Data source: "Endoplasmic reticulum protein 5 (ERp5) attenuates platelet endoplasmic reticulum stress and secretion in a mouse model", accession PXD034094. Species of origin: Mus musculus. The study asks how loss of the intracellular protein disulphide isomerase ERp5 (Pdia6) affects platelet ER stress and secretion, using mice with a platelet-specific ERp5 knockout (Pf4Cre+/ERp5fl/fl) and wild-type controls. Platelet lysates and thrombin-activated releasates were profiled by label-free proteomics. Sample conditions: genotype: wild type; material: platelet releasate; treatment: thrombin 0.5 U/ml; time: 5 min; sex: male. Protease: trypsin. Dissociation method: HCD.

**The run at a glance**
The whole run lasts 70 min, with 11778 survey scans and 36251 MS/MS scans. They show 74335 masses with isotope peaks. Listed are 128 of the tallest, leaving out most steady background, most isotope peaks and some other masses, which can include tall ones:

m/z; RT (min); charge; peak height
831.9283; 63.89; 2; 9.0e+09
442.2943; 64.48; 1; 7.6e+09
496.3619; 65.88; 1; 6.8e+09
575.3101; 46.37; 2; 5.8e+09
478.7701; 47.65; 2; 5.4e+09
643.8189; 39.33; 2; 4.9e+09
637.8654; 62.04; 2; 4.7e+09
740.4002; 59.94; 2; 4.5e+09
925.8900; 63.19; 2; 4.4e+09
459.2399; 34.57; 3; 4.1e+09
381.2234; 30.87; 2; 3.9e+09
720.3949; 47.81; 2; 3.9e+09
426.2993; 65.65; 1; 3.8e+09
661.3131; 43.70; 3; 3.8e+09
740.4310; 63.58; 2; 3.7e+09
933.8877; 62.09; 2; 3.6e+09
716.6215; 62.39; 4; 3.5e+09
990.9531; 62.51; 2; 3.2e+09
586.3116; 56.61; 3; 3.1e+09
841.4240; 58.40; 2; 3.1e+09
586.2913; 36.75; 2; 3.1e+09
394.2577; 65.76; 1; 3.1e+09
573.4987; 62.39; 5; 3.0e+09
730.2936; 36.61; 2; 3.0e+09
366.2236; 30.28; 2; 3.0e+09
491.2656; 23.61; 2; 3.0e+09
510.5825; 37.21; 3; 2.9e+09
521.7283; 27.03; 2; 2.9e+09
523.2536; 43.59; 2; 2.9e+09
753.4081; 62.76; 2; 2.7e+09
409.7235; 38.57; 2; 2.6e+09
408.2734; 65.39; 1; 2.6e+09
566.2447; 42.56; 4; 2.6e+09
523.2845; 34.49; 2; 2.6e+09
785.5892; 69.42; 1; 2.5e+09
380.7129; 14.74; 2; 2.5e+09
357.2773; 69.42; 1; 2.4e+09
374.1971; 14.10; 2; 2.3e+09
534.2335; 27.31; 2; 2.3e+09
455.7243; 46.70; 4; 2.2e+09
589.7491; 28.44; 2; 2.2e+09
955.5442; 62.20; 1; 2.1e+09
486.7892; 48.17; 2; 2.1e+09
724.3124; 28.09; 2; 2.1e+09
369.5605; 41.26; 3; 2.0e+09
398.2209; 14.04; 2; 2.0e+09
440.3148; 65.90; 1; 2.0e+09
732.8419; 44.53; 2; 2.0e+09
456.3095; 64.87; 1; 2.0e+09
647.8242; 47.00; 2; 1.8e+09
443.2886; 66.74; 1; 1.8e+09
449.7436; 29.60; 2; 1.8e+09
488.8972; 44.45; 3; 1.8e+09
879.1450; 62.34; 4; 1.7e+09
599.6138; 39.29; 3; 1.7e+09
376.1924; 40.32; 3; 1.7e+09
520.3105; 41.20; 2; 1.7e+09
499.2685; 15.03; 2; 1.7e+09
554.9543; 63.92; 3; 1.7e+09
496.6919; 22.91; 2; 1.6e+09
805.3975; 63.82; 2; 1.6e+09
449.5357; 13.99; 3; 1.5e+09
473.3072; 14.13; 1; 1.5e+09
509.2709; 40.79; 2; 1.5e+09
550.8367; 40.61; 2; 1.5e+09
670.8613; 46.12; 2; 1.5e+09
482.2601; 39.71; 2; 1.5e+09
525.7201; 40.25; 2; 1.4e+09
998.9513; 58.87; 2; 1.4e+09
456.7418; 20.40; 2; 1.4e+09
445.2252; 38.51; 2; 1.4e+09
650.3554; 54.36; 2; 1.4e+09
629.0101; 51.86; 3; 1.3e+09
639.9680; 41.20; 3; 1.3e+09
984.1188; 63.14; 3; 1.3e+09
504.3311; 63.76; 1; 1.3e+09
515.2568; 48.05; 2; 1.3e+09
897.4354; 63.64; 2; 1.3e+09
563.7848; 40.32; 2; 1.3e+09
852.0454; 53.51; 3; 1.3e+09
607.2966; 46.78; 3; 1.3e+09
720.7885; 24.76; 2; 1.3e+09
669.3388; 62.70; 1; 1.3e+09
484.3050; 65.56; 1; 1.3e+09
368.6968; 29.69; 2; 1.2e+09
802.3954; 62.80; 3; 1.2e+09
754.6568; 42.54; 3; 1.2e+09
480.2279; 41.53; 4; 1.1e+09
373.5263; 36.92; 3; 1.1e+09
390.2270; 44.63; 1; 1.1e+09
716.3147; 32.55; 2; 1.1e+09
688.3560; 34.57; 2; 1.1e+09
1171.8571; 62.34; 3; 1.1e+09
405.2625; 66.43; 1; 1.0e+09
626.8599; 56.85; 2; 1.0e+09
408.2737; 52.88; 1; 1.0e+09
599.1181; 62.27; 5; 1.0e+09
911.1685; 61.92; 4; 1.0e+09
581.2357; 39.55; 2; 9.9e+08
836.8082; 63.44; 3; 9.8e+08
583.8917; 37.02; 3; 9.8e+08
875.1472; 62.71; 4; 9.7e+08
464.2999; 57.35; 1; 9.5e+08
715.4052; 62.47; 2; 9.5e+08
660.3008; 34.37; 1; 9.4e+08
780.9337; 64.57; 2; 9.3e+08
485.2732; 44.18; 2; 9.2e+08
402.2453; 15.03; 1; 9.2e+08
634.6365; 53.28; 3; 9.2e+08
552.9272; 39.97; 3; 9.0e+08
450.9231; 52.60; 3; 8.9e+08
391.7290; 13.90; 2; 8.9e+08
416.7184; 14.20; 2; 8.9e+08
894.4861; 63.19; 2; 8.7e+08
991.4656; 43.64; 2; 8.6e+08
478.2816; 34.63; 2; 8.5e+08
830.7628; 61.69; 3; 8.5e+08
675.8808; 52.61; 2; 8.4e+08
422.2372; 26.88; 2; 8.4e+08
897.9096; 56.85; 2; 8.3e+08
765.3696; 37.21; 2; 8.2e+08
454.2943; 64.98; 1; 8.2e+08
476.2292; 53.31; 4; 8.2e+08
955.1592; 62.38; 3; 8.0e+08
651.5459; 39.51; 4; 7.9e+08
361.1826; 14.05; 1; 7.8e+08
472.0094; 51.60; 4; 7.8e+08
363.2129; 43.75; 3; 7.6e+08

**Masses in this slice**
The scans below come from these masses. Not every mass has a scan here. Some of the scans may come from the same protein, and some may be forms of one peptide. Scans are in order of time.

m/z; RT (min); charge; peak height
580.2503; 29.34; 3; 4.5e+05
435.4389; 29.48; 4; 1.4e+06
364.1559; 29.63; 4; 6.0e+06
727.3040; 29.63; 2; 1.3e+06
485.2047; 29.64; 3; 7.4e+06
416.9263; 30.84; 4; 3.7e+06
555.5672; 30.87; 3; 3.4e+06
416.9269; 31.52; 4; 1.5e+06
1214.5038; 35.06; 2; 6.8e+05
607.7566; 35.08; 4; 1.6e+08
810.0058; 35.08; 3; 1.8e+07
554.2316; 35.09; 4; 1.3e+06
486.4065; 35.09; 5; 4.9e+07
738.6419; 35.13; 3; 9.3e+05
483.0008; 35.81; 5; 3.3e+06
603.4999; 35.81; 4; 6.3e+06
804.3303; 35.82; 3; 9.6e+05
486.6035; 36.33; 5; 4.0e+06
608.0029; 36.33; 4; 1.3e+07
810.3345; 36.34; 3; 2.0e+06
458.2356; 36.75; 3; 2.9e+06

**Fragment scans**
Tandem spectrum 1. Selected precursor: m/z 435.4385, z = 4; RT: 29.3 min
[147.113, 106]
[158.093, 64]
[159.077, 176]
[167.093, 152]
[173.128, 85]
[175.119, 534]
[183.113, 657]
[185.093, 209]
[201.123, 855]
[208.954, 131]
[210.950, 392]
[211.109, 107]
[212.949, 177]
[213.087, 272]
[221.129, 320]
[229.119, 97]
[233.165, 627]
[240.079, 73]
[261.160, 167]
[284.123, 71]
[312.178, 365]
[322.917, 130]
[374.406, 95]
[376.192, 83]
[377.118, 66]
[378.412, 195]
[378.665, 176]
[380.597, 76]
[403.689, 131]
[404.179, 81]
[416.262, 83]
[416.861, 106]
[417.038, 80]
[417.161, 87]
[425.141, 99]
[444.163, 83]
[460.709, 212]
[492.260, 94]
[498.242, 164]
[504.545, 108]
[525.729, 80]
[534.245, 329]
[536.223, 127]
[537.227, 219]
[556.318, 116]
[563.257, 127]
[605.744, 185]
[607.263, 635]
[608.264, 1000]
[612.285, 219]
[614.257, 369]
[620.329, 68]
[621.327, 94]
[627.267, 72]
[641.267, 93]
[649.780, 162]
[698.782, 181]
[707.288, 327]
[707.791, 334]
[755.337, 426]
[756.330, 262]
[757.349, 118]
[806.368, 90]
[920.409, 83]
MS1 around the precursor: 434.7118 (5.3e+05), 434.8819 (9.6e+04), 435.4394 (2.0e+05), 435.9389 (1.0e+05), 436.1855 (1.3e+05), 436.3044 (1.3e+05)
Matched peaks: 158.093 [y1-NH3], 175.119 [y1], 201.123 [a2], 211.109 [b2-H2O], 229.119 [b2], 284.123 [internal PDA], 312.178 [y2], 378.412 [y12(4+)], 378.665 [y12(4+) M+1], 403.689 [y6(2+)], 460.709 [y7(2+)], 498.242 [y4], 525.729 [y8-NH3(2+)], 534.245 [y8(2+)], 537.227 [y13(3+)], 605.744 [y9-NH3(2+)], 612.285 [y5], 614.257 [y9(2+)], 641.267 [y10-NH3(2+)], 649.780 [y10(2+)], 698.782 [y11-NH3(2+)], 707.288 [y11(2+)], 707.791 [y11(2+) M+1], 806.368 [y6], 920.409 [y7]
ID: EVPDAC(+57.02)FNH(+57.02)NGEHR (probable, 90%)

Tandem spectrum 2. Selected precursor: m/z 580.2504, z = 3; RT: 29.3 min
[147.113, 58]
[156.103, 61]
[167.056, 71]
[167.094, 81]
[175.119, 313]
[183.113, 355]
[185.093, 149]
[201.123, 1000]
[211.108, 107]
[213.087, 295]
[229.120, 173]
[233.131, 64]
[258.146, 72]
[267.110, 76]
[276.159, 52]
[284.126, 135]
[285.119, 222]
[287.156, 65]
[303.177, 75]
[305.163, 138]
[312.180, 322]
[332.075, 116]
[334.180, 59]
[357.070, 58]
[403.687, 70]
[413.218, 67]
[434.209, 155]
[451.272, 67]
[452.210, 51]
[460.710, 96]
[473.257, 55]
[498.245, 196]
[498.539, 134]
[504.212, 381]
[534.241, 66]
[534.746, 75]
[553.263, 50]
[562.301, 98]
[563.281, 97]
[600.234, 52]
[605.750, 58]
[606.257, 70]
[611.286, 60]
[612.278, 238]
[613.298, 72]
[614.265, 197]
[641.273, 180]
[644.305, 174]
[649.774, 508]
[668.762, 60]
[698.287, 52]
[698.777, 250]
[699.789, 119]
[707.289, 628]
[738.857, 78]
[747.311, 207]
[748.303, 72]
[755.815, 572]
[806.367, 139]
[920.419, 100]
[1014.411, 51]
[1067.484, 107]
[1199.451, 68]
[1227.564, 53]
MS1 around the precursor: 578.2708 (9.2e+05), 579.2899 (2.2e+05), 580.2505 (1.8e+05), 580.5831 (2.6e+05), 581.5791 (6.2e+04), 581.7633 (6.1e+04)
The same neutral mass as scan 1, at another charge and at about the same time. Recurring here: scan 1's y5, y6, y6(2+), y7, y7(2+), y8(2+), y9(2+) and y11(2+).
Matched peaks: 175.119 [y1], 185.093 [internal PD-CO], 201.123 [a2], 211.108 [b2-H2O], 213.087 [internal PD], 229.120 [b2], 267.110 [internal EH], 284.126 [internal PDA], 312.180 [y2], 403.687 [y6(2+)], 460.710 [y7(2+)], 498.245 [y4], 504.212 [y12(3+)], 534.241 [y8(2+)], 534.746 [y8(2+) M+1], 605.750 [y9-NH3(2+)], 606.257 [y9-NH3(2+) M+1], 612.278 [y5], 614.265 [y9(2+)], 641.273 [y10-NH3(2+)], 649.774 [b11(2+)], 698.287 [y11-H2O(2+)], 698.777 [y11-NH3(2+)], 707.289 [y11(2+)], 747.311 [y12-NH3(2+)], 755.815 [y12(2+)], 806.367 [y6], 920.419 [y7], 1067.484 [y8]
ID: EVPDAC(+57.02)FNH(+57.02)NGEHR (probable, 90%)

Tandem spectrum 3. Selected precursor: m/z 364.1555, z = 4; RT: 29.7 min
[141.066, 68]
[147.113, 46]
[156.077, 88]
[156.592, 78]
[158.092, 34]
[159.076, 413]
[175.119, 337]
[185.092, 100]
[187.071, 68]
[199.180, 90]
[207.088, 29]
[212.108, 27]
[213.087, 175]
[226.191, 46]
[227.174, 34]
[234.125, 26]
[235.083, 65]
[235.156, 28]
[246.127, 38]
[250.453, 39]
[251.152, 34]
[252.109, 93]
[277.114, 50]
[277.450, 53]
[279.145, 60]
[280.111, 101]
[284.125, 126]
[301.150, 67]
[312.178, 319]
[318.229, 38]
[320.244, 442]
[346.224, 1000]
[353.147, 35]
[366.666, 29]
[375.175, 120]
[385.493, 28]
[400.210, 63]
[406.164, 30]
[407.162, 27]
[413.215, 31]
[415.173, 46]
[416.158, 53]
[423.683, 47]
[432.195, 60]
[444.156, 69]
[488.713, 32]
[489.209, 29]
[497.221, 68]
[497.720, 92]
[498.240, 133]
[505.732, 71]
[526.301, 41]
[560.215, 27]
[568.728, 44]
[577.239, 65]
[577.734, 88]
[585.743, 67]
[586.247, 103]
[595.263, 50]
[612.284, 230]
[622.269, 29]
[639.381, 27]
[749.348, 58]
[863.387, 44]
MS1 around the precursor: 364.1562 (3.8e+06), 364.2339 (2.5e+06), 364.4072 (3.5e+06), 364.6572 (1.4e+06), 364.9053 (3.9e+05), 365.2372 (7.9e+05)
Compared with scan 1, this peptide measures about 285.13 Da lighter. Recurring here: scan 1's y1, y2, y4 and y5.
Matched peaks: 156.592 [y2(2+)], 158.092 [y1-NH3], 175.119 [y1], 185.092 [a2], 212.108 [y3-H2O(2+)], 213.087 [b2], 250.453 [y6(3+)], 284.125 [b3], 312.178 [y2], 366.666 [y6-NH3(2+)], 375.175 [y6(2+)], 416.158 [a4], 423.683 [y7-NH3(2+)], 432.195 [y7(2+)], 444.156 [b4], 497.221 [y8-NH3(2+)], 498.240 [y4], 505.732 [y8(2+)], 577.239 [y9-NH3(2+)], 585.743 [y9(2+)], 595.263 [y5-NH3], 612.284 [y5], 749.348 [y6], 863.387 [y7]
ID: PDAC(+57.02)FNHNGEHR (secure, 99%)

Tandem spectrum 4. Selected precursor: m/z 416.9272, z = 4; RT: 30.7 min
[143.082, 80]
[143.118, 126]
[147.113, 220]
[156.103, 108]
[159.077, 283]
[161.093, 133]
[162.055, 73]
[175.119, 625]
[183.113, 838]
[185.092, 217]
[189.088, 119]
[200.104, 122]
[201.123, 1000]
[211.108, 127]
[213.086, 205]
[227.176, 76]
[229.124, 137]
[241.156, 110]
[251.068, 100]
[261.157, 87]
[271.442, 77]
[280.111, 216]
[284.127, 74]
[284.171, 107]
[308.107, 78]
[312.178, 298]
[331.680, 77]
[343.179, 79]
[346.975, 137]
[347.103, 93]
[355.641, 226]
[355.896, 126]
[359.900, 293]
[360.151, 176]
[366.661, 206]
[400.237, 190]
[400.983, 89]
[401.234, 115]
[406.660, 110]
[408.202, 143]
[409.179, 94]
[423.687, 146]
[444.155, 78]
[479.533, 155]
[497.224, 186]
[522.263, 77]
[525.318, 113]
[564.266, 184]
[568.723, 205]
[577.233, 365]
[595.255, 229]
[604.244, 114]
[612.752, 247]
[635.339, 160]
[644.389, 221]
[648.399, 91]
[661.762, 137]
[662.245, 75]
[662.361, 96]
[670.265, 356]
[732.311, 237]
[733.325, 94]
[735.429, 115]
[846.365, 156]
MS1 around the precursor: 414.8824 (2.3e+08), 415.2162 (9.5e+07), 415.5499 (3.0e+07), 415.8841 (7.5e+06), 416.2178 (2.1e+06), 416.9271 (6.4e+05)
Relative to scan 1, this peptide measures about 74.05 Da lighter. The peaks in common include scan 1's y1 and y2. Moved by the same mass, divided by the ion's charge: that scan's y6 to 732.311, y6(2+) to 366.661, y7 to 846.365, y7(2+) to 423.687, y8(2+) to 497.224.
Matched peaks: 175.119 [y1], 185.092 [internal PD-CO], 201.123 [a2], 211.108 [b2-H2O], 213.086 [internal PD], 280.111 [internal C(+57.02)F-CO], 284.127 [internal PDA], 308.107 [internal C(+57.02)F], 312.178 [y2], 347.103 [internal DAC(+57.02)], 359.900 [y12(4+)], 360.151 [y12(4+) M+1], 366.661 [y6(2+)], 423.687 [y7(2+)], 444.155 [internal PDAC(+57.02)], 479.533 [y12(3+)], 497.224 [y8(2+)], 568.723 [y9-NH3(2+)], 577.233 [y9(2+)], 595.255 [y5], 604.244 [y10-NH3(2+)], 612.752 [b11(2+)], 661.762 [y11-NH3(2+)], 670.265 [y11(2+)], 732.311 [y6], 846.365 [y7]
ID: EVPDAC(+57.02)FNHN(-17.03)GEHR (favoured, 70%)

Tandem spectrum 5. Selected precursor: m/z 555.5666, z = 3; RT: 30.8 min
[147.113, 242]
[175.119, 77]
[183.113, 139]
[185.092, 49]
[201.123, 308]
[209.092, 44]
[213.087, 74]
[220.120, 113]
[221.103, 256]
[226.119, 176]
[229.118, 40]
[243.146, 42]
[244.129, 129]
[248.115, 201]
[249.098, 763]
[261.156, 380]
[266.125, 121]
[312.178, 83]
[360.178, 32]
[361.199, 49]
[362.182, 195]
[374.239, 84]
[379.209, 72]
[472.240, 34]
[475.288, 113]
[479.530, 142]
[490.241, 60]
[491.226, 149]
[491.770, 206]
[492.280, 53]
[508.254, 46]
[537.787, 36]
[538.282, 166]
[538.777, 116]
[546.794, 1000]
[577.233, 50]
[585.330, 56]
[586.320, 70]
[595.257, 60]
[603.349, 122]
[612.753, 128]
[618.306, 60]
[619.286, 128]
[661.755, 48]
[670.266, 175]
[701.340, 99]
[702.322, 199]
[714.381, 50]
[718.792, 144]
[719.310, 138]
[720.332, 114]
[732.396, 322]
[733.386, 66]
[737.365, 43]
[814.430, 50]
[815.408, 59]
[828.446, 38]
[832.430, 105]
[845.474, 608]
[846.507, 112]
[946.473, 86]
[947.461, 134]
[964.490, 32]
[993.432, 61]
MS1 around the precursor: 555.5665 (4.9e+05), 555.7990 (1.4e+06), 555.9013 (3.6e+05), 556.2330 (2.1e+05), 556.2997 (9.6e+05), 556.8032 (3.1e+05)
Matched peaks: 175.119 [y1], 201.123 [a2], 229.118 [b2], 312.178 [y2], 479.530 [y12(3+)], 577.233 [y9(2+)], 595.257 [y5], 661.755 [y11-NH3(2+)], 670.266 [y11(2+)], 718.792 [y12(2+)], 993.432 [y8]
ID: EVPDAC(+57.02)FNHN(-17.03)GEHR (outside chance, 30%) / EVPDAC(+57.02)FN(-17.03)HNGEHR (outside chance, 5%)
The doubt is over which residue is modified.

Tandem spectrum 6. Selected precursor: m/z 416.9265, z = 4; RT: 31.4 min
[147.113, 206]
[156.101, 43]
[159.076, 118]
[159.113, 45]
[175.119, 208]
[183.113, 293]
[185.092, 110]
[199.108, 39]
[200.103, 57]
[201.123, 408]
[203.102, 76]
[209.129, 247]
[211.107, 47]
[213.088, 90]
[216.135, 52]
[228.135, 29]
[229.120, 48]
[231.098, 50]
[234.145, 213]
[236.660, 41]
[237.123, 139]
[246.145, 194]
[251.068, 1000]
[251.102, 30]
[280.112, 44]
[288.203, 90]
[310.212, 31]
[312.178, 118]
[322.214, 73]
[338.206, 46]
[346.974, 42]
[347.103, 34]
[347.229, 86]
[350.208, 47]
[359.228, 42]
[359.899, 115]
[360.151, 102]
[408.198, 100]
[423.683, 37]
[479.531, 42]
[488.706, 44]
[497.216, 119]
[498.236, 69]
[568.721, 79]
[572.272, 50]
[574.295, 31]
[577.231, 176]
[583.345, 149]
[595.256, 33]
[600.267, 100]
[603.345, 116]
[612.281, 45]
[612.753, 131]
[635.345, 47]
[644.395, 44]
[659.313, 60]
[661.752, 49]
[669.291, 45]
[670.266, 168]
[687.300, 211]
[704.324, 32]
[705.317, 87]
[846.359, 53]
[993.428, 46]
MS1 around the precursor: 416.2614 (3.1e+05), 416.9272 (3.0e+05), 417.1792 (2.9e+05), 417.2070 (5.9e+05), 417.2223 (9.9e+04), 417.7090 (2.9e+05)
Compared with scan 1, this peptide measures about 74.05 Da lighter. Recurring here: scan 1's b2, y1, y2, y4 and y5. Shifted by that mass, divided by the ion's charge: scan 1's y7 to 846.359, y7(2+) to 423.683, y8(2+) to 497.216, y9(2+) to 577.231, y10(2+) to 612.753.
Matched peaks: 175.119 [y1], 201.123 [a2], 211.107 [b2-H2O], 229.120 [b2], 312.178 [y2], 347.103 [internal DAC(+57.02)], 359.899 [y12(4+)], 360.151 [y12(4+) M+1], 423.683 [y7(2+)], 479.531 [y12(3+)], 488.706 [y8-NH3(2+)], 497.216 [y8(2+)], 498.236 [y4], 568.721 [y9-NH3(2+)], 577.231 [y9(2+)], 595.256 [y5-NH3], 612.281 [y5], 612.753 [y10(2+)], 661.752 [y11-NH3(2+)], 670.266 [y11(2+)], 846.359 [y7], 993.428 [y8]
ID: EVPDAC(+57.02)FN(-17.03)HNGEHR (favoured, 65%) / EVPDAC(+57.02)FNHN(-17.03)GEHR (outside chance, 5%)
The doubt is over which residue is modified.

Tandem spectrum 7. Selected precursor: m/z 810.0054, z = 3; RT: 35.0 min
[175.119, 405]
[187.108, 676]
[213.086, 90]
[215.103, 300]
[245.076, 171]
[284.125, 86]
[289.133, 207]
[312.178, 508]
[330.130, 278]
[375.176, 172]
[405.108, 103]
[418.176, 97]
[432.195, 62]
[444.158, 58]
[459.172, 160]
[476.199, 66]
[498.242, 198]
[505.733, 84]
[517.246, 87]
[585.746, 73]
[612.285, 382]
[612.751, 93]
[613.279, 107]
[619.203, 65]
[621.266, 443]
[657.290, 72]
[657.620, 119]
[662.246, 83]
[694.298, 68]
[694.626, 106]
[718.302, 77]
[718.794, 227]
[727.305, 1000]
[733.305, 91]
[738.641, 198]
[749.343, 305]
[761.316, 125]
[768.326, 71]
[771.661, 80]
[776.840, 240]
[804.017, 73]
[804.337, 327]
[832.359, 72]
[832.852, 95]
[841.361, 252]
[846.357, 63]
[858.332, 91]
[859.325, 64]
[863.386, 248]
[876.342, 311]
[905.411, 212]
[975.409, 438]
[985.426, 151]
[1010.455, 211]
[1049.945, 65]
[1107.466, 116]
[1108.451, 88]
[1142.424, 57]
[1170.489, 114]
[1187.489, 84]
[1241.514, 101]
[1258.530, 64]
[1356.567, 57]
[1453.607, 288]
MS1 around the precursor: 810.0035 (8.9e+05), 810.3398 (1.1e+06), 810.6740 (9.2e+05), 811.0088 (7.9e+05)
Relative to scan 2, this peptide measures about 689.26 Da heavier. The peaks in common include scan 2's y1, y2, y4 and y5.
Matched peaks: 175.119 [y1], 187.108 [a2], 213.086 [internal PD], 215.103 [b2], 245.076 [internal DE], 284.125 [internal PDA], 289.133 [internal C(+57.02)K], 312.178 [y2], 330.130 [b3], 375.176 [y6(2+)], 405.108 [internal DEC(+57.02)], 418.176 [internal EC(+57.02)K], 432.195 [y7(2+)], 444.158 [internal PDAC(+57.02)], 459.172 [b4], 498.242 [y4], 505.733 [y8(2+)], 517.246 [internal C(+57.02)KEV], 585.746 [y9(2+)], 612.285 [y5], 612.751 [y10-NH3(2+)], 619.203 [b5], 621.266 [y10(2+)], 718.302 [y12-H2O(2+)], 718.794 [y12-NH3(2+)], 727.305 [y12(2+)], 738.641 [y18(3+)], 749.343 [y6], 768.326 [y13-NH3(2+)], 771.661 [y19(3+)], 776.840 [y13(2+)], 804.337 [precursor-NH3(3+)], 832.359 [y14-H2O(2+)], 832.852 [y14-NH3(2+)], 841.361 [y14(2+)], 846.357 [y7-NH3], 858.332 [b7-H2O], 863.386 [y7], 876.342 [b7], 905.411 [y15(2+)], 975.409 [b8], 985.426 [y16(2+)], 1010.455 [y8], 1049.945 [y17(2+)], 1107.466 [y18(2+)], 1170.489 [y9], 1187.489 [b10], 1241.514 [y10], 1258.530 [b11], 1453.607 [y12]
ID: DVDEC(+57.02)KEVPDAC(+57.02)FNHNGEHR (secure, 99%)

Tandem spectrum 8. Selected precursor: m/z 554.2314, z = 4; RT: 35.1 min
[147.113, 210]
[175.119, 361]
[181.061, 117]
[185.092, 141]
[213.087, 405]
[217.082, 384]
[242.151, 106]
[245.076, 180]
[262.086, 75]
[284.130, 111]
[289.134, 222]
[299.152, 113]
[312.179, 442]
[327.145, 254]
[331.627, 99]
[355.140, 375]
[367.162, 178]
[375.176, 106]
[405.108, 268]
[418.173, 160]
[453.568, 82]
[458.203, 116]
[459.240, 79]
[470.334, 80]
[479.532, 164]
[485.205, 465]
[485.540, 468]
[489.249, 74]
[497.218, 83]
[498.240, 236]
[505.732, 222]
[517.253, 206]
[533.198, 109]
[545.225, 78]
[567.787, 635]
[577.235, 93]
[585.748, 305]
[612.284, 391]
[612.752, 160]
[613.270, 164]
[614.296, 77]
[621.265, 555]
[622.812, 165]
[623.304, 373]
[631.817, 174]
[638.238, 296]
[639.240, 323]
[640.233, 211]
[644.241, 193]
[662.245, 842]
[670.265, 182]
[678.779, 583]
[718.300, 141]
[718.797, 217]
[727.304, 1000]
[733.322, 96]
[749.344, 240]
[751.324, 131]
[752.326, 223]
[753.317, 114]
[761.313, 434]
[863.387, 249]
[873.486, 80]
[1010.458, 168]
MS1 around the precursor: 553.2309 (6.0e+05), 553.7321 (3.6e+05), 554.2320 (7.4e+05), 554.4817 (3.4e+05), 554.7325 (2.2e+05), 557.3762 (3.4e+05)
Relative to scan 7, this peptide measures about 214.10 Da lighter. The two peak together, so the shorter may have broken off the longer in the ion source. Recurring here: that scan's y6, y6(2+), y7, y8, y8(2+), y9(2+), y10(2+) and y12(2+). Moved by the same mass: that scan's b4 to 245.076 (b2 here), b5 to 405.108 (b3 here), b7 to 662.245 (b5 here), b8 to 761.313 (b6 here).
Matched peaks: 175.119 [y1], 185.092 [internal PD-CO], 213.087 [internal PD], 217.082 [a2], 245.076 [b2], 289.134 [internal C(+57.02)K], 312.179 [y2], 331.627 [b5(2+)], 375.176 [y6(2+)], 405.108 [b3], 418.173 [internal EC(+57.02)K], 485.205 [y12(3+)], 485.540 [y12(3+) M+1], 497.218 [y8-NH3(2+)], 498.240 [y4], 505.732 [y8(2+)], 533.198 [b4], 577.235 [y9-NH3(2+)], 585.748 [y9(2+)], 612.284 [y5], 612.752 [y10-NH3(2+)], 621.265 [y10(2+)], 644.241 [b5-H2O], 662.245 [b5], 670.265 [y11-NH3(2+)], 678.779 [y11(2+)], 718.300 [y12-H2O(2+)], 718.797 [y12-NH3(2+)], 727.304 [y12(2+)], 733.322 [a6], 749.344 [y6], 761.313 [b6], 863.387 [y7], 1010.458 [y8]
ID: DEC(+57.02)KEVPDAC(+57.02)FNHNGEHR (secure, 99%)

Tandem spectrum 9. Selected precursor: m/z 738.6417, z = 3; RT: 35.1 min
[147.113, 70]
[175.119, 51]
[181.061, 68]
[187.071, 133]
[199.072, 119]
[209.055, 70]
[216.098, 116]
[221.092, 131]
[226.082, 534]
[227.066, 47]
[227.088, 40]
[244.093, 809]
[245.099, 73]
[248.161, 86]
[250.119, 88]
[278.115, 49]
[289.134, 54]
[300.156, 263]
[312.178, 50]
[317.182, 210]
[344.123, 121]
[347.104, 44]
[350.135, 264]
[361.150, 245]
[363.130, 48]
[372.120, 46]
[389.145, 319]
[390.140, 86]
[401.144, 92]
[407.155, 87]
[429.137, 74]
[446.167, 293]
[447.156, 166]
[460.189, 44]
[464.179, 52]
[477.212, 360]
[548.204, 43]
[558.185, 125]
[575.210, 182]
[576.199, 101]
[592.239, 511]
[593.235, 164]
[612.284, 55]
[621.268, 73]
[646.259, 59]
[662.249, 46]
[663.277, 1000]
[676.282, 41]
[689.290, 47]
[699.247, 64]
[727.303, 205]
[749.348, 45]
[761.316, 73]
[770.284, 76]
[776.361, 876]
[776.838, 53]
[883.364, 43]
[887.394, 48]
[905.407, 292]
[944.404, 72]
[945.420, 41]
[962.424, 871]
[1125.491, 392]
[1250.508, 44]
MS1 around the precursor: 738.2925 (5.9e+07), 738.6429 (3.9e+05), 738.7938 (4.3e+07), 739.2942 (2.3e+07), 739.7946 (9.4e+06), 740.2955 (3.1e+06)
The same neutral mass as scan 8, in a different charge state and at about the same time. The peaks in common include that scan's b5, b6, y1, y2, y5, y6, y10(2+) and y12(2+).
Matched peaks: 175.119 [y1], 227.066 [b2-H2O], 312.178 [y2], 612.284 [y5], 621.268 [y10(2+)], 662.249 [b5], 727.303 [y12(2+)], 749.348 [y6], 761.316 [b6], 776.838 [y13(2+)], 905.407 [y15(2+)]
ID: DEC(+57.02)KEVPDAC(+57.02)FNHNGEHR (probable, 90%)

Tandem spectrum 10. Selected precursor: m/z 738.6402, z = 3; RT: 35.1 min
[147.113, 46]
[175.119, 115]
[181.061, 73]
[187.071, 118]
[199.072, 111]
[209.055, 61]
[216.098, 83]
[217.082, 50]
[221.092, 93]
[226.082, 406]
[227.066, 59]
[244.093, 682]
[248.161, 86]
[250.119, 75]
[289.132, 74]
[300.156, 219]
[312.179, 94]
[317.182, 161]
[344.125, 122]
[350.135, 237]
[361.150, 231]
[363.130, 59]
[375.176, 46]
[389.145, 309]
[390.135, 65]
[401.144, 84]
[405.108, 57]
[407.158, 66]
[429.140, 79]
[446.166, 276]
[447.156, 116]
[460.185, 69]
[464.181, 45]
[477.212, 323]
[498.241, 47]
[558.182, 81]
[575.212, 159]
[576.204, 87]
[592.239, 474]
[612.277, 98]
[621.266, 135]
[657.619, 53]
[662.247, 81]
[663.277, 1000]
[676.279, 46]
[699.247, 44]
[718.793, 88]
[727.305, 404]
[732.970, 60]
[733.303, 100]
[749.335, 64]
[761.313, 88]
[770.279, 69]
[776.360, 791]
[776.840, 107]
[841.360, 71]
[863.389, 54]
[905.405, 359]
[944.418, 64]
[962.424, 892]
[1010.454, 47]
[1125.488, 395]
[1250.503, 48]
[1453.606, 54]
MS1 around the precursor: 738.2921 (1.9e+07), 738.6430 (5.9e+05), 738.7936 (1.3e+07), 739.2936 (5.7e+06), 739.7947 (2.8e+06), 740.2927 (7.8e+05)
The same neutral mass as scan 8, in a different charge state and at about the same time. Recurring here: scan 8's y2, y4, y6, y6(2+), y7, y8, y10(2+) and y12(2+).
Matched peaks: 175.119 [y1], 217.082 [a2], 227.066 [b2-H2O], 312.179 [y2], 375.176 [y6(2+)], 405.108 [b3], 498.241 [y4], 621.266 [y10(2+)], 662.247 [b5], 718.793 [y12-NH3(2+)], 727.305 [y12(2+)], 732.970 [precursor-NH3(3+)], 733.303 [precursor-NH3(3+) M+1], 749.335 [y6], 761.313 [b6], 776.840 [y13(2+)], 841.360 [y14(2+)], 863.389 [y7], 905.405 [y15(2+)], 1010.454 [y8], 1453.606 [y12]
ID: DEC(+57.02)KEVPDAC(+57.02)FNHNGEHR (secure, 99%)

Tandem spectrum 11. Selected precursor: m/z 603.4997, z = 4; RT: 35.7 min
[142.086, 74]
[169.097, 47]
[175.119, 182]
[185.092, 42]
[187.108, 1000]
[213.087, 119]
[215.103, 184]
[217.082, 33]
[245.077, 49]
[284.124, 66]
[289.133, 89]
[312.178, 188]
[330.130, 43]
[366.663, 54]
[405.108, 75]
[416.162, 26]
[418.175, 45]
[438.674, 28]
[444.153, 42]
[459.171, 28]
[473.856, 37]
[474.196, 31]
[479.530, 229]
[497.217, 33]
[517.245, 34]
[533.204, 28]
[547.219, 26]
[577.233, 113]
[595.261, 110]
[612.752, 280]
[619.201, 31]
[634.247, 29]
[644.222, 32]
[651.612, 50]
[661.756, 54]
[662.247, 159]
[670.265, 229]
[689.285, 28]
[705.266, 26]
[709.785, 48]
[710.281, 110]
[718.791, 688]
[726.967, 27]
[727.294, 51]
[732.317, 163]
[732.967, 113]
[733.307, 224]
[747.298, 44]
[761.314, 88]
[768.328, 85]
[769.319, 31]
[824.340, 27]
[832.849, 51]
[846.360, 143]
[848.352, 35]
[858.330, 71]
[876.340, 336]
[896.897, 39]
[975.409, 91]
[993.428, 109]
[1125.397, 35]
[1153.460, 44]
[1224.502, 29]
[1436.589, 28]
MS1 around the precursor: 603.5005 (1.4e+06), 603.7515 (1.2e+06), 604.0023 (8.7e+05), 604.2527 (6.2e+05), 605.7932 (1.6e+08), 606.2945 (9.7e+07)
Against scan 7, the neutral mass is about 17.02 Da lighter. The peaks in common include that scan's b2, b3, b4, b5, b7, b8, y1 and y2. Shifted by that mass, divided by the ion's charge: scan 7's y5 to 595.261, y6 to 732.317, y6(2+) to 366.663, y7 to 846.360, y8 to 993.428.
Matched peaks: 175.119 [y1], 185.092 [internal PD-CO], 187.108 [a2], 213.087 [internal PD], 215.103 [b2], 217.082 [internal DE-CO], 245.077 [internal DE], 284.124 [internal PDA], 289.133 [internal C(+57.02)K], 312.178 [y2], 330.130 [b3], 366.663 [y6(2+)], 405.108 [internal DEC(+57.02)], 418.175 [internal EC(+57.02)K], 438.674 [b7(2+)], 444.153 [internal PDAC(+57.02)], 459.171 [b4], 479.530 [y12(3+)], 497.217 [y8(2+)], 517.245 [internal C(+57.02)KEV], 533.204 [internal DEC(+57.02)K], 547.219 [internal EC(+57.02)KE], 577.233 [y9(2+)], 595.261 [y5], 612.752 [y10(2+)], 619.201 [b5], 651.612 [y16(3+)], 661.756 [y11-NH3(2+)], 670.265 [y11(2+)], 705.266 [internal PDAC(+57.02)FN], 709.785 [b12(2+)], 710.281 [y12-NH3(2+)], 718.791 [y12(2+)], 732.317 [y6], 732.967 [y18(3+)], 733.307 [y18(3+) M+1], 747.298 [b6], 768.328 [y13(2+)], 824.340 [y14-NH3(2+)], 832.849 [y14(2+)], 846.360 [y7], 848.352 [a7], 858.330 [b7-H2O], 876.340 [b7], 896.897 [y15(2+)], 975.409 [b8], 993.428 [y8], 1153.460 [y9], 1224.502 [y10], 1436.589 [y12]
ID: DVDEC(+57.02)KEVPDAC(+57.02)FNHN(-17.03)GEHR (favoured, 70%)

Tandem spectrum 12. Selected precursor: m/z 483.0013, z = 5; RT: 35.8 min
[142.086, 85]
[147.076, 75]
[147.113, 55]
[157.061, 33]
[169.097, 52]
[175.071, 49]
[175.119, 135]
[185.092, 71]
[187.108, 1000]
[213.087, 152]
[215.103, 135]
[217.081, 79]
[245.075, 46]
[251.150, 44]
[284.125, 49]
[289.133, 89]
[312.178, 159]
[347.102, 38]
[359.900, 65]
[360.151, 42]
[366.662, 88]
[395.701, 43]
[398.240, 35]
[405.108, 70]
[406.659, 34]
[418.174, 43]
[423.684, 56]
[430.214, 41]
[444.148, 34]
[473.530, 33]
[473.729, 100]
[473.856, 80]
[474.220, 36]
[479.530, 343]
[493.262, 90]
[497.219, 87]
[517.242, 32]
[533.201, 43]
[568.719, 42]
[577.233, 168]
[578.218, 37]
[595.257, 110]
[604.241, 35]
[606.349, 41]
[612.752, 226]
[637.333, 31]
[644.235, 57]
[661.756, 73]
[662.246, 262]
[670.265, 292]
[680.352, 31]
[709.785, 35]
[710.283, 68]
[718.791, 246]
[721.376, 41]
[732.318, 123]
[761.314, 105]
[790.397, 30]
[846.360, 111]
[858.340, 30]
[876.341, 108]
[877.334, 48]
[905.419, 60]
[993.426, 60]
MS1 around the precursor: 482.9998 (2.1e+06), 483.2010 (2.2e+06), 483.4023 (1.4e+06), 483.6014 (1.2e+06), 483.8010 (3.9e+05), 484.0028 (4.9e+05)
Relative to scan 7, this peptide measures about 17.02 Da lighter. Shared peaks include that scan's b2, b7, y1 and y2. Moved by the same mass, divided by the ion's charge: scan 7's y5 to 595.257, y6 to 732.318, y6(2+) to 366.662, y7 to 846.360, y7(2+) to 423.684.
Matched peaks: 175.119 [y1], 185.092 [internal PD-CO], 187.108 [a2], 213.087 [internal PD], 215.103 [b2], 217.081 [internal DE-CO], 245.075 [internal DE], 284.125 [internal PDA], 289.133 [internal C(+57.02)K], 312.178 [y2], 347.102 [internal DAC(+57.02)], 366.662 [y6(2+)], 405.108 [internal DEC(+57.02)], 418.174 [internal EC(+57.02)K], 423.684 [y7(2+)], 479.530 [y12(3+)], 497.219 [y8(2+)], 517.242 [internal C(+57.02)KEV], 533.201 [internal DEC(+57.02)K], 568.719 [y9-NH3(2+)], 577.233 [y9(2+)], 595.257 [y5], 604.241 [y10-NH3(2+)], 612.752 [y10(2+)], 661.756 [y11-NH3(2+)], 670.265 [y11(2+)], 709.785 [b12(2+)], 710.283 [y12-NH3(2+)], 718.791 [y12(2+)], 732.318 [y6], 846.360 [y7], 876.341 [b7], 993.426 [y8]
ID: DVDEC(+57.02)KEVPDAC(+57.02)FNHN(-17.03)GEHR (favoured, 70%)

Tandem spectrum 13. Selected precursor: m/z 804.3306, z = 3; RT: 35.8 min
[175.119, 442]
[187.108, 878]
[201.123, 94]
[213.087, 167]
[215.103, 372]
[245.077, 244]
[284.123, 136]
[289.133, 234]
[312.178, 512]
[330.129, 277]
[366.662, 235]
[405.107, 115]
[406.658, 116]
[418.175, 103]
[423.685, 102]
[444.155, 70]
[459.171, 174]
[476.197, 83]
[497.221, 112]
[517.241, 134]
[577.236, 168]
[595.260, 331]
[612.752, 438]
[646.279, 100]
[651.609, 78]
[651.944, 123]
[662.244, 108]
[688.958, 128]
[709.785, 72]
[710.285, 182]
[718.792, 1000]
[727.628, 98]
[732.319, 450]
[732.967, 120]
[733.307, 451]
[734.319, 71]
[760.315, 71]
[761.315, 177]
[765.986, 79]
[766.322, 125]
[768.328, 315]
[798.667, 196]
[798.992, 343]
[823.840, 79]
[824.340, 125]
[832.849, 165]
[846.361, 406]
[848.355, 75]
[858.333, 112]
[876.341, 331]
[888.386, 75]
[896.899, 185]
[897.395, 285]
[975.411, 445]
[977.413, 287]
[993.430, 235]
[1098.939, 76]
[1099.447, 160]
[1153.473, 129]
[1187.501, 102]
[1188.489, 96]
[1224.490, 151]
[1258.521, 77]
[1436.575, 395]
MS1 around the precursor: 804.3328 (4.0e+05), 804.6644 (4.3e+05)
Against scan 7, the neutral mass is about 17.02 Da lighter. Shared peaks include that scan's b3, b4, b7, b8, b10, b11, y1 and y2. Shifted by that mass, divided by the ion's charge: that scan's y5 to 595.260, y6 to 732.319, y6(2+) to 366.662, y7 to 846.361, y7(2+) to 423.685.
Matched peaks: 175.119 [y1], 187.108 [a2], 213.087 [internal PD], 215.103 [b2], 245.077 [internal DE], 284.123 [internal PDA], 289.133 [internal C(+57.02)K], 312.178 [y2], 330.129 [b3], 366.662 [y6(2+)], 405.107 [internal DEC(+57.02)], 418.175 [internal EC(+57.02)K], 423.685 [y7(2+)], 444.155 [internal PDAC(+57.02)], 459.171 [b4], 497.221 [y8(2+)], 517.241 [internal C(+57.02)KEV], 577.236 [y9(2+)], 595.260 [y5], 612.752 [y10(2+)], 709.785 [b12(2+)], 710.285 [y12-NH3(2+)], 718.792 [y12(2+)], 732.319 [y6], 732.967 [y18(3+)], 765.986 [y19(3+)], 766.322 [y19(3+) M+1], 768.328 [y13(2+)], 823.840 [y14-H2O(2+)], 824.340 [y14-NH3(2+)], 832.849 [y14(2+)], 846.361 [y7], 858.333 [b7-H2O], 876.341 [b7], 888.386 [y15-NH3(2+)], 896.899 [y15(2+)], 897.395 [y15(2+) M+1], 975.411 [b8], 993.430 [y8], 1098.939 [y18(2+)], 1099.447 [y18(2+) M+1], 1187.501 [b10], 1224.490 [y10], 1258.521 [b11], 1436.575 [y12]
ID: DVDEC(+57.02)KEVPDAC(+57.02)FNHN(-17.03)GEHR (favoured, 70%)

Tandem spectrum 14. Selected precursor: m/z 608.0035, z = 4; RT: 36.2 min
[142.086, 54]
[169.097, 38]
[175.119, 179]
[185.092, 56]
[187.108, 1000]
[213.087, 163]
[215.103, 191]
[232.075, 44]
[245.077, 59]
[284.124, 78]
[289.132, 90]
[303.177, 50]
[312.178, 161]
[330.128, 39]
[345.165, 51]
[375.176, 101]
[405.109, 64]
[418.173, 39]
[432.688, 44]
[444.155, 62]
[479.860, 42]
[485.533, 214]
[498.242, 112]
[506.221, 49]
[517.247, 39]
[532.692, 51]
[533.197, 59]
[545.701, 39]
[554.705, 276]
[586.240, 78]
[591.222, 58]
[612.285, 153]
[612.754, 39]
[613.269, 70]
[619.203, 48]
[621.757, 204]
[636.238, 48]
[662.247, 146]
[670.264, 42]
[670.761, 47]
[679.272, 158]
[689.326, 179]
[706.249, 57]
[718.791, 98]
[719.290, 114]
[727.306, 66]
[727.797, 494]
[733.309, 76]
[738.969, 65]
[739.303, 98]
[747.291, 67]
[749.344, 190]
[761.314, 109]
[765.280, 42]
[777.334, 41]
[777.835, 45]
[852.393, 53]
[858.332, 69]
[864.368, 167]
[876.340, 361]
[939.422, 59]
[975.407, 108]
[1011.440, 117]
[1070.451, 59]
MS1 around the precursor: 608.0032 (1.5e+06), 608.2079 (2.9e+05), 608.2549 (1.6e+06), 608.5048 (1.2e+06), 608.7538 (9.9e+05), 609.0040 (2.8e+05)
Compared with scan 7, the neutral mass is about 0.99 Da heavier. Shared peaks include scan 7's b7, b8, y1, y2, y4, y5, y6 and y6(2+). Moved by the same mass, divided by the ion's charge: that scan's y7 to 864.368, y7(2+) to 432.688, y8 to 1011.440, y8(2+) to 506.221, y9(2+) to 586.240.
Matched peaks: 175.119 [y1], 185.092 [internal PD-CO], 187.108 [a2], 213.087 [internal PD], 215.103 [b2], 232.075 [internal AC(+57.02)], 245.077 [internal DE], 284.124 [internal PDA], 289.132 [internal C(+57.02)K], 312.178 [y2], 330.128 [b3], 375.176 [y6(2+)], 405.109 [internal DEC(+57.02)], 418.173 [internal EC(+57.02)K], 432.688 [y7(2+)], 444.155 [internal PDAC(+57.02)], 485.533 [y12(3+)], 498.242 [y4], 506.221 [y8(2+)], 517.247 [internal C(+57.02)KEV], 586.240 [y9(2+)], 591.222 [internal PDAC(+57.02)F], 612.285 [y5], 612.754 [y10-H2O(2+)], 619.203 [b5], 621.757 [y10(2+)], 670.264 [y11-H2O(2+)], 670.761 [y11-NH3(2+)], 679.272 [y11(2+)], 706.249 [internal PDAC(+57.02)FN(+0.98)], 718.791 [y12-H2O(2+)], 719.290 [y12-NH3(2+)], 727.797 [y12(2+)], 738.969 [y18(3+)], 739.303 [y18(3+) M+1], 747.291 [b6], 749.344 [y6], 777.334 [y13(2+)], 777.835 [y13(2+) M+1], 858.332 [b7-H2O], 864.368 [y7], 876.340 [b7], 975.407 [b8], 1011.440 [y8]
ID: DVDEC(+57.02)KEVPDAC(+57.02)FN(+0.98)HNGEHR (secure, 98%)

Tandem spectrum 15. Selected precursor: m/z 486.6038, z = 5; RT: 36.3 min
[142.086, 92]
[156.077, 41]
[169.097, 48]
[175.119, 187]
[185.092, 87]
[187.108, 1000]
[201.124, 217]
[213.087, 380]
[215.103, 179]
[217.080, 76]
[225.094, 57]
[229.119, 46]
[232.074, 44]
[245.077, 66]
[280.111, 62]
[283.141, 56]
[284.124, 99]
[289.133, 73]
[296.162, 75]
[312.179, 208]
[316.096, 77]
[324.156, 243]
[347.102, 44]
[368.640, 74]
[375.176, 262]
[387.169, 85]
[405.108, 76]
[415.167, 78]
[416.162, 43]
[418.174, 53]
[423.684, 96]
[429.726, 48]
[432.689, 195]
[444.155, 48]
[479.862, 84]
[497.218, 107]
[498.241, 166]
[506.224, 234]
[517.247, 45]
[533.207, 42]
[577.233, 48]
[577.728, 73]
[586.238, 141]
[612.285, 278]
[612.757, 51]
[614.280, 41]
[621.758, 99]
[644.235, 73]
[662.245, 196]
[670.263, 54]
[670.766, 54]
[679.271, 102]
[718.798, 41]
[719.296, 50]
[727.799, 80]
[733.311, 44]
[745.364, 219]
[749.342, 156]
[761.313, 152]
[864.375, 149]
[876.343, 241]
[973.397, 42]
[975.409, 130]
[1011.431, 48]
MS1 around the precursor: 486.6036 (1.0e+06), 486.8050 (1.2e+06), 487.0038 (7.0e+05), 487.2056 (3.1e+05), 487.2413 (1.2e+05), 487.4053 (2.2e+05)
Same neutral mass as scan 14, at another charge and at about the same time. Shared peaks include scan 14's y7, y7(2+), y8, y8(2+), y9(2+), y10(2+), y11(2+) and y12(2+).
Matched peaks: 175.119 [y1], 185.092 [internal PD-CO], 187.108 [a2], 201.124 [internal EV-CO], 213.087 [internal PD], 215.103 [b2], 217.080 [internal DE-CO], 229.119 [internal EV], 232.074 [internal AC(+57.02)], 245.077 [internal DE], 284.124 [internal PDA], 289.133 [internal C(+57.02)K], 312.179 [y2], 347.102 [internal DAC(+57.02)], 375.176 [y6(2+)], 405.108 [internal DEC(+57.02)], 418.174 [internal EC(+57.02)K], 423.684 [y7-H2O(2+)], 432.689 [y7(2+)], 444.155 [internal PDAC(+57.02)], 497.218 [y8-H2O(2+)], 498.241 [y4], 506.224 [y8(2+)], 517.247 [internal C(+57.02)KEV], 533.207 [internal DEC(+57.02)K], 577.233 [y9-H2O(2+)], 577.728 [y9-NH3(2+)], 586.238 [y9(2+)], 612.285 [y5], 612.757 [y10-H2O(2+)], 621.758 [y10(2+)], 670.263 [y11-H2O(2+)], 670.766 [y11-H2O(2+) M+1], 679.271 [y11(2+)], 718.798 [y12-H2O(2+)], 719.296 [y12-H2O(2+) M+1], 727.799 [y12(2+)], 749.342 [y6], 864.375 [y7], 876.343 [b7], 975.409 [b8], 1011.431 [y8]
ID: DVDEC(+57.02)KEVPDAC(+57.02)FN(+0.98)HNGEHR (secure, 99%)

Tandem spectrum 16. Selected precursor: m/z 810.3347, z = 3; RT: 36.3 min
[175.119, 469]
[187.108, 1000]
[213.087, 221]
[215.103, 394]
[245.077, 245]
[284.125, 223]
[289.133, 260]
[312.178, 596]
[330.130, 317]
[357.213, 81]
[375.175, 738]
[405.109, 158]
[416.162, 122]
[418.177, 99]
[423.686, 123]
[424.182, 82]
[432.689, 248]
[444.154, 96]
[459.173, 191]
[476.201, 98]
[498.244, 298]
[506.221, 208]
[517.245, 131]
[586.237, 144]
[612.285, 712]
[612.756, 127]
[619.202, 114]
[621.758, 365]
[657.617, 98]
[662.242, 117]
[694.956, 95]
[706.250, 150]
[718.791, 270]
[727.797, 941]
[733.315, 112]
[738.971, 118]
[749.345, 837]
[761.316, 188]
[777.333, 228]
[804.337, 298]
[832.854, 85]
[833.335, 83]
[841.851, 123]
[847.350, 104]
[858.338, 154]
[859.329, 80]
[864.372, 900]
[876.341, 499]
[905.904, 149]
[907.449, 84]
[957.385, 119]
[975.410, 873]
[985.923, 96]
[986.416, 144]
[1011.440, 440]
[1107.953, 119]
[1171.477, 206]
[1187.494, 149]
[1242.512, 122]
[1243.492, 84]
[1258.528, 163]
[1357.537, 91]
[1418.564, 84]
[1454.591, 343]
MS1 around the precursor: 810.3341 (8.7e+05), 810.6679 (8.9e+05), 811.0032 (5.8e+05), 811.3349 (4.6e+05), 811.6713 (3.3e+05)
Same neutral mass as scan 15, in a different charge state and at about the same time. Shared peaks include that scan's y6(2+), y7, y7(2+), y8, y8(2+), y9(2+), y10(2+) and y12(2+).
Matched peaks: 175.119 [y1], 187.108 [a2], 213.087 [internal PD], 215.103 [b2], 245.077 [internal DE], 284.125 [internal PDA], 289.133 [internal C(+57.02)K], 312.178 [y2], 330.130 [b3], 357.213 [internal KEV], 375.175 [y6(2+)], 405.109 [internal DEC(+57.02)], 418.177 [internal EC(+57.02)K], 423.686 [y7-H2O(2+)], 432.689 [y7(2+)], 444.154 [internal PDAC(+57.02)], 459.173 [b4], 498.244 [y4], 506.221 [y8(2+)], 517.245 [internal C(+57.02)KEV], 586.237 [y9(2+)], 612.285 [y5], 612.756 [y10-H2O(2+)], 619.202 [b5], 621.758 [y10(2+)], 706.250 [internal PDAC(+57.02)FN(+0.98)], 718.791 [y12-H2O(2+)], 727.797 [y12(2+)], 738.971 [y18(3+)], 749.345 [y6], 777.333 [y13(2+)], 804.337 [precursor-H2O(3+)], 832.854 [y14-H2O(2+)], 833.335 [y14-NH3(2+)], 841.851 [y14(2+)], 847.350 [y7-NH3], 858.338 [b7-H2O], 864.372 [y7], 876.341 [b7], 905.904 [y15(2+)], 975.410 [b8], 985.923 [y16(2+)], 1011.440 [y8], 1107.953 [y18(2+)], 1171.477 [y9], 1187.494 [b10], 1242.512 [y10], 1258.528 [b11], 1357.537 [y11], 1418.564 [b12], 1454.591 [y12]
ID: DVDEC(+57.02)KEVPDAC(+57.02)FN(+0.98)HNGEHR (secure, 99%)

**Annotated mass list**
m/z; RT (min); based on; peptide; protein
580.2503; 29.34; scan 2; EVPDAC(+57.02)FNH(+57.02)NGEHR; Thbs1
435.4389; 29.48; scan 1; EVPDAC(+57.02)FNH(+57.02)NGEHR; Thbs1
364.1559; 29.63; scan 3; PDAC(+57.02)FNHNGEHR; Thbs1
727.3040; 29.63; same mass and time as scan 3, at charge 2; PDAC(+57.02)FNHNGEHR; Thbs1
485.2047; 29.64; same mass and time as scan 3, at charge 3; PDAC(+57.02)FNHNGEHR; Thbs1
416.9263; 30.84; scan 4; EVPDAC(+57.02)FNHN(-17.03)GEHR (uncertain); Thbs1, if the peptide is right
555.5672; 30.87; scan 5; EVPDAC(+57.02)FNHN(-17.03)GEHR (only a guess); Thbs1, if the peptide is right
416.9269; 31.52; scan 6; EVPDAC(+57.02)FN(-17.03)HNGEHR (uncertain); Thbs1, if the peptide is right
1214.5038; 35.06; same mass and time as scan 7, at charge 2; DVDEC(+57.02)KEVPDAC(+57.02)FNHNGEHR; Thbs1
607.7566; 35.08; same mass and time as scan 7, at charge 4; DVDEC(+57.02)KEVPDAC(+57.02)FNHNGEHR; Thbs1
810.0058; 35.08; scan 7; DVDEC(+57.02)KEVPDAC(+57.02)FNHNGEHR; Thbs1
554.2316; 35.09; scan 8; DEC(+57.02)KEVPDAC(+57.02)FNHNGEHR; Thbs1
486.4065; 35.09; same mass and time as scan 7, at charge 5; DVDEC(+57.02)KEVPDAC(+57.02)FNHNGEHR; Thbs1
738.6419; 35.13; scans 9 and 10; DEC(+57.02)KEVPDAC(+57.02)FNHNGEHR; Thbs1
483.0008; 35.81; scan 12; DVDEC(+57.02)KEVPDAC(+57.02)FNHN(-17.03)GEHR (uncertain); Thbs1, if the peptide is right
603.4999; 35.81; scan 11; DVDEC(+57.02)KEVPDAC(+57.02)FNHN(-17.03)GEHR (uncertain); Thbs1, if the peptide is right
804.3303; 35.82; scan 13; DVDEC(+57.02)KEVPDAC(+57.02)FNHN(-17.03)GEHR (uncertain); Thbs1, if the peptide is right
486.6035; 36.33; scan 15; DVDEC(+57.02)KEVPDAC(+57.02)FN(+0.98)HNGEHR; Thbs1
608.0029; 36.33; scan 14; DVDEC(+57.02)KEVPDAC(+57.02)FN(+0.98)HNGEHR; Thbs1
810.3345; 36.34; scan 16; DVDEC(+57.02)KEVPDAC(+57.02)FN(+0.98)HNGEHR; Thbs1
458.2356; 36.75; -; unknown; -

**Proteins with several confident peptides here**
- Scans 1, 2, 3, 7, 8, 9, 10, 14, 15 and 16: 4 peptides of Thrombospondin-1 (Thbs1, P35441). These scans cover residues 588-607 of its 1170 residues. Scans 4, 5, 6, 11, 12 and 13 may belong here too.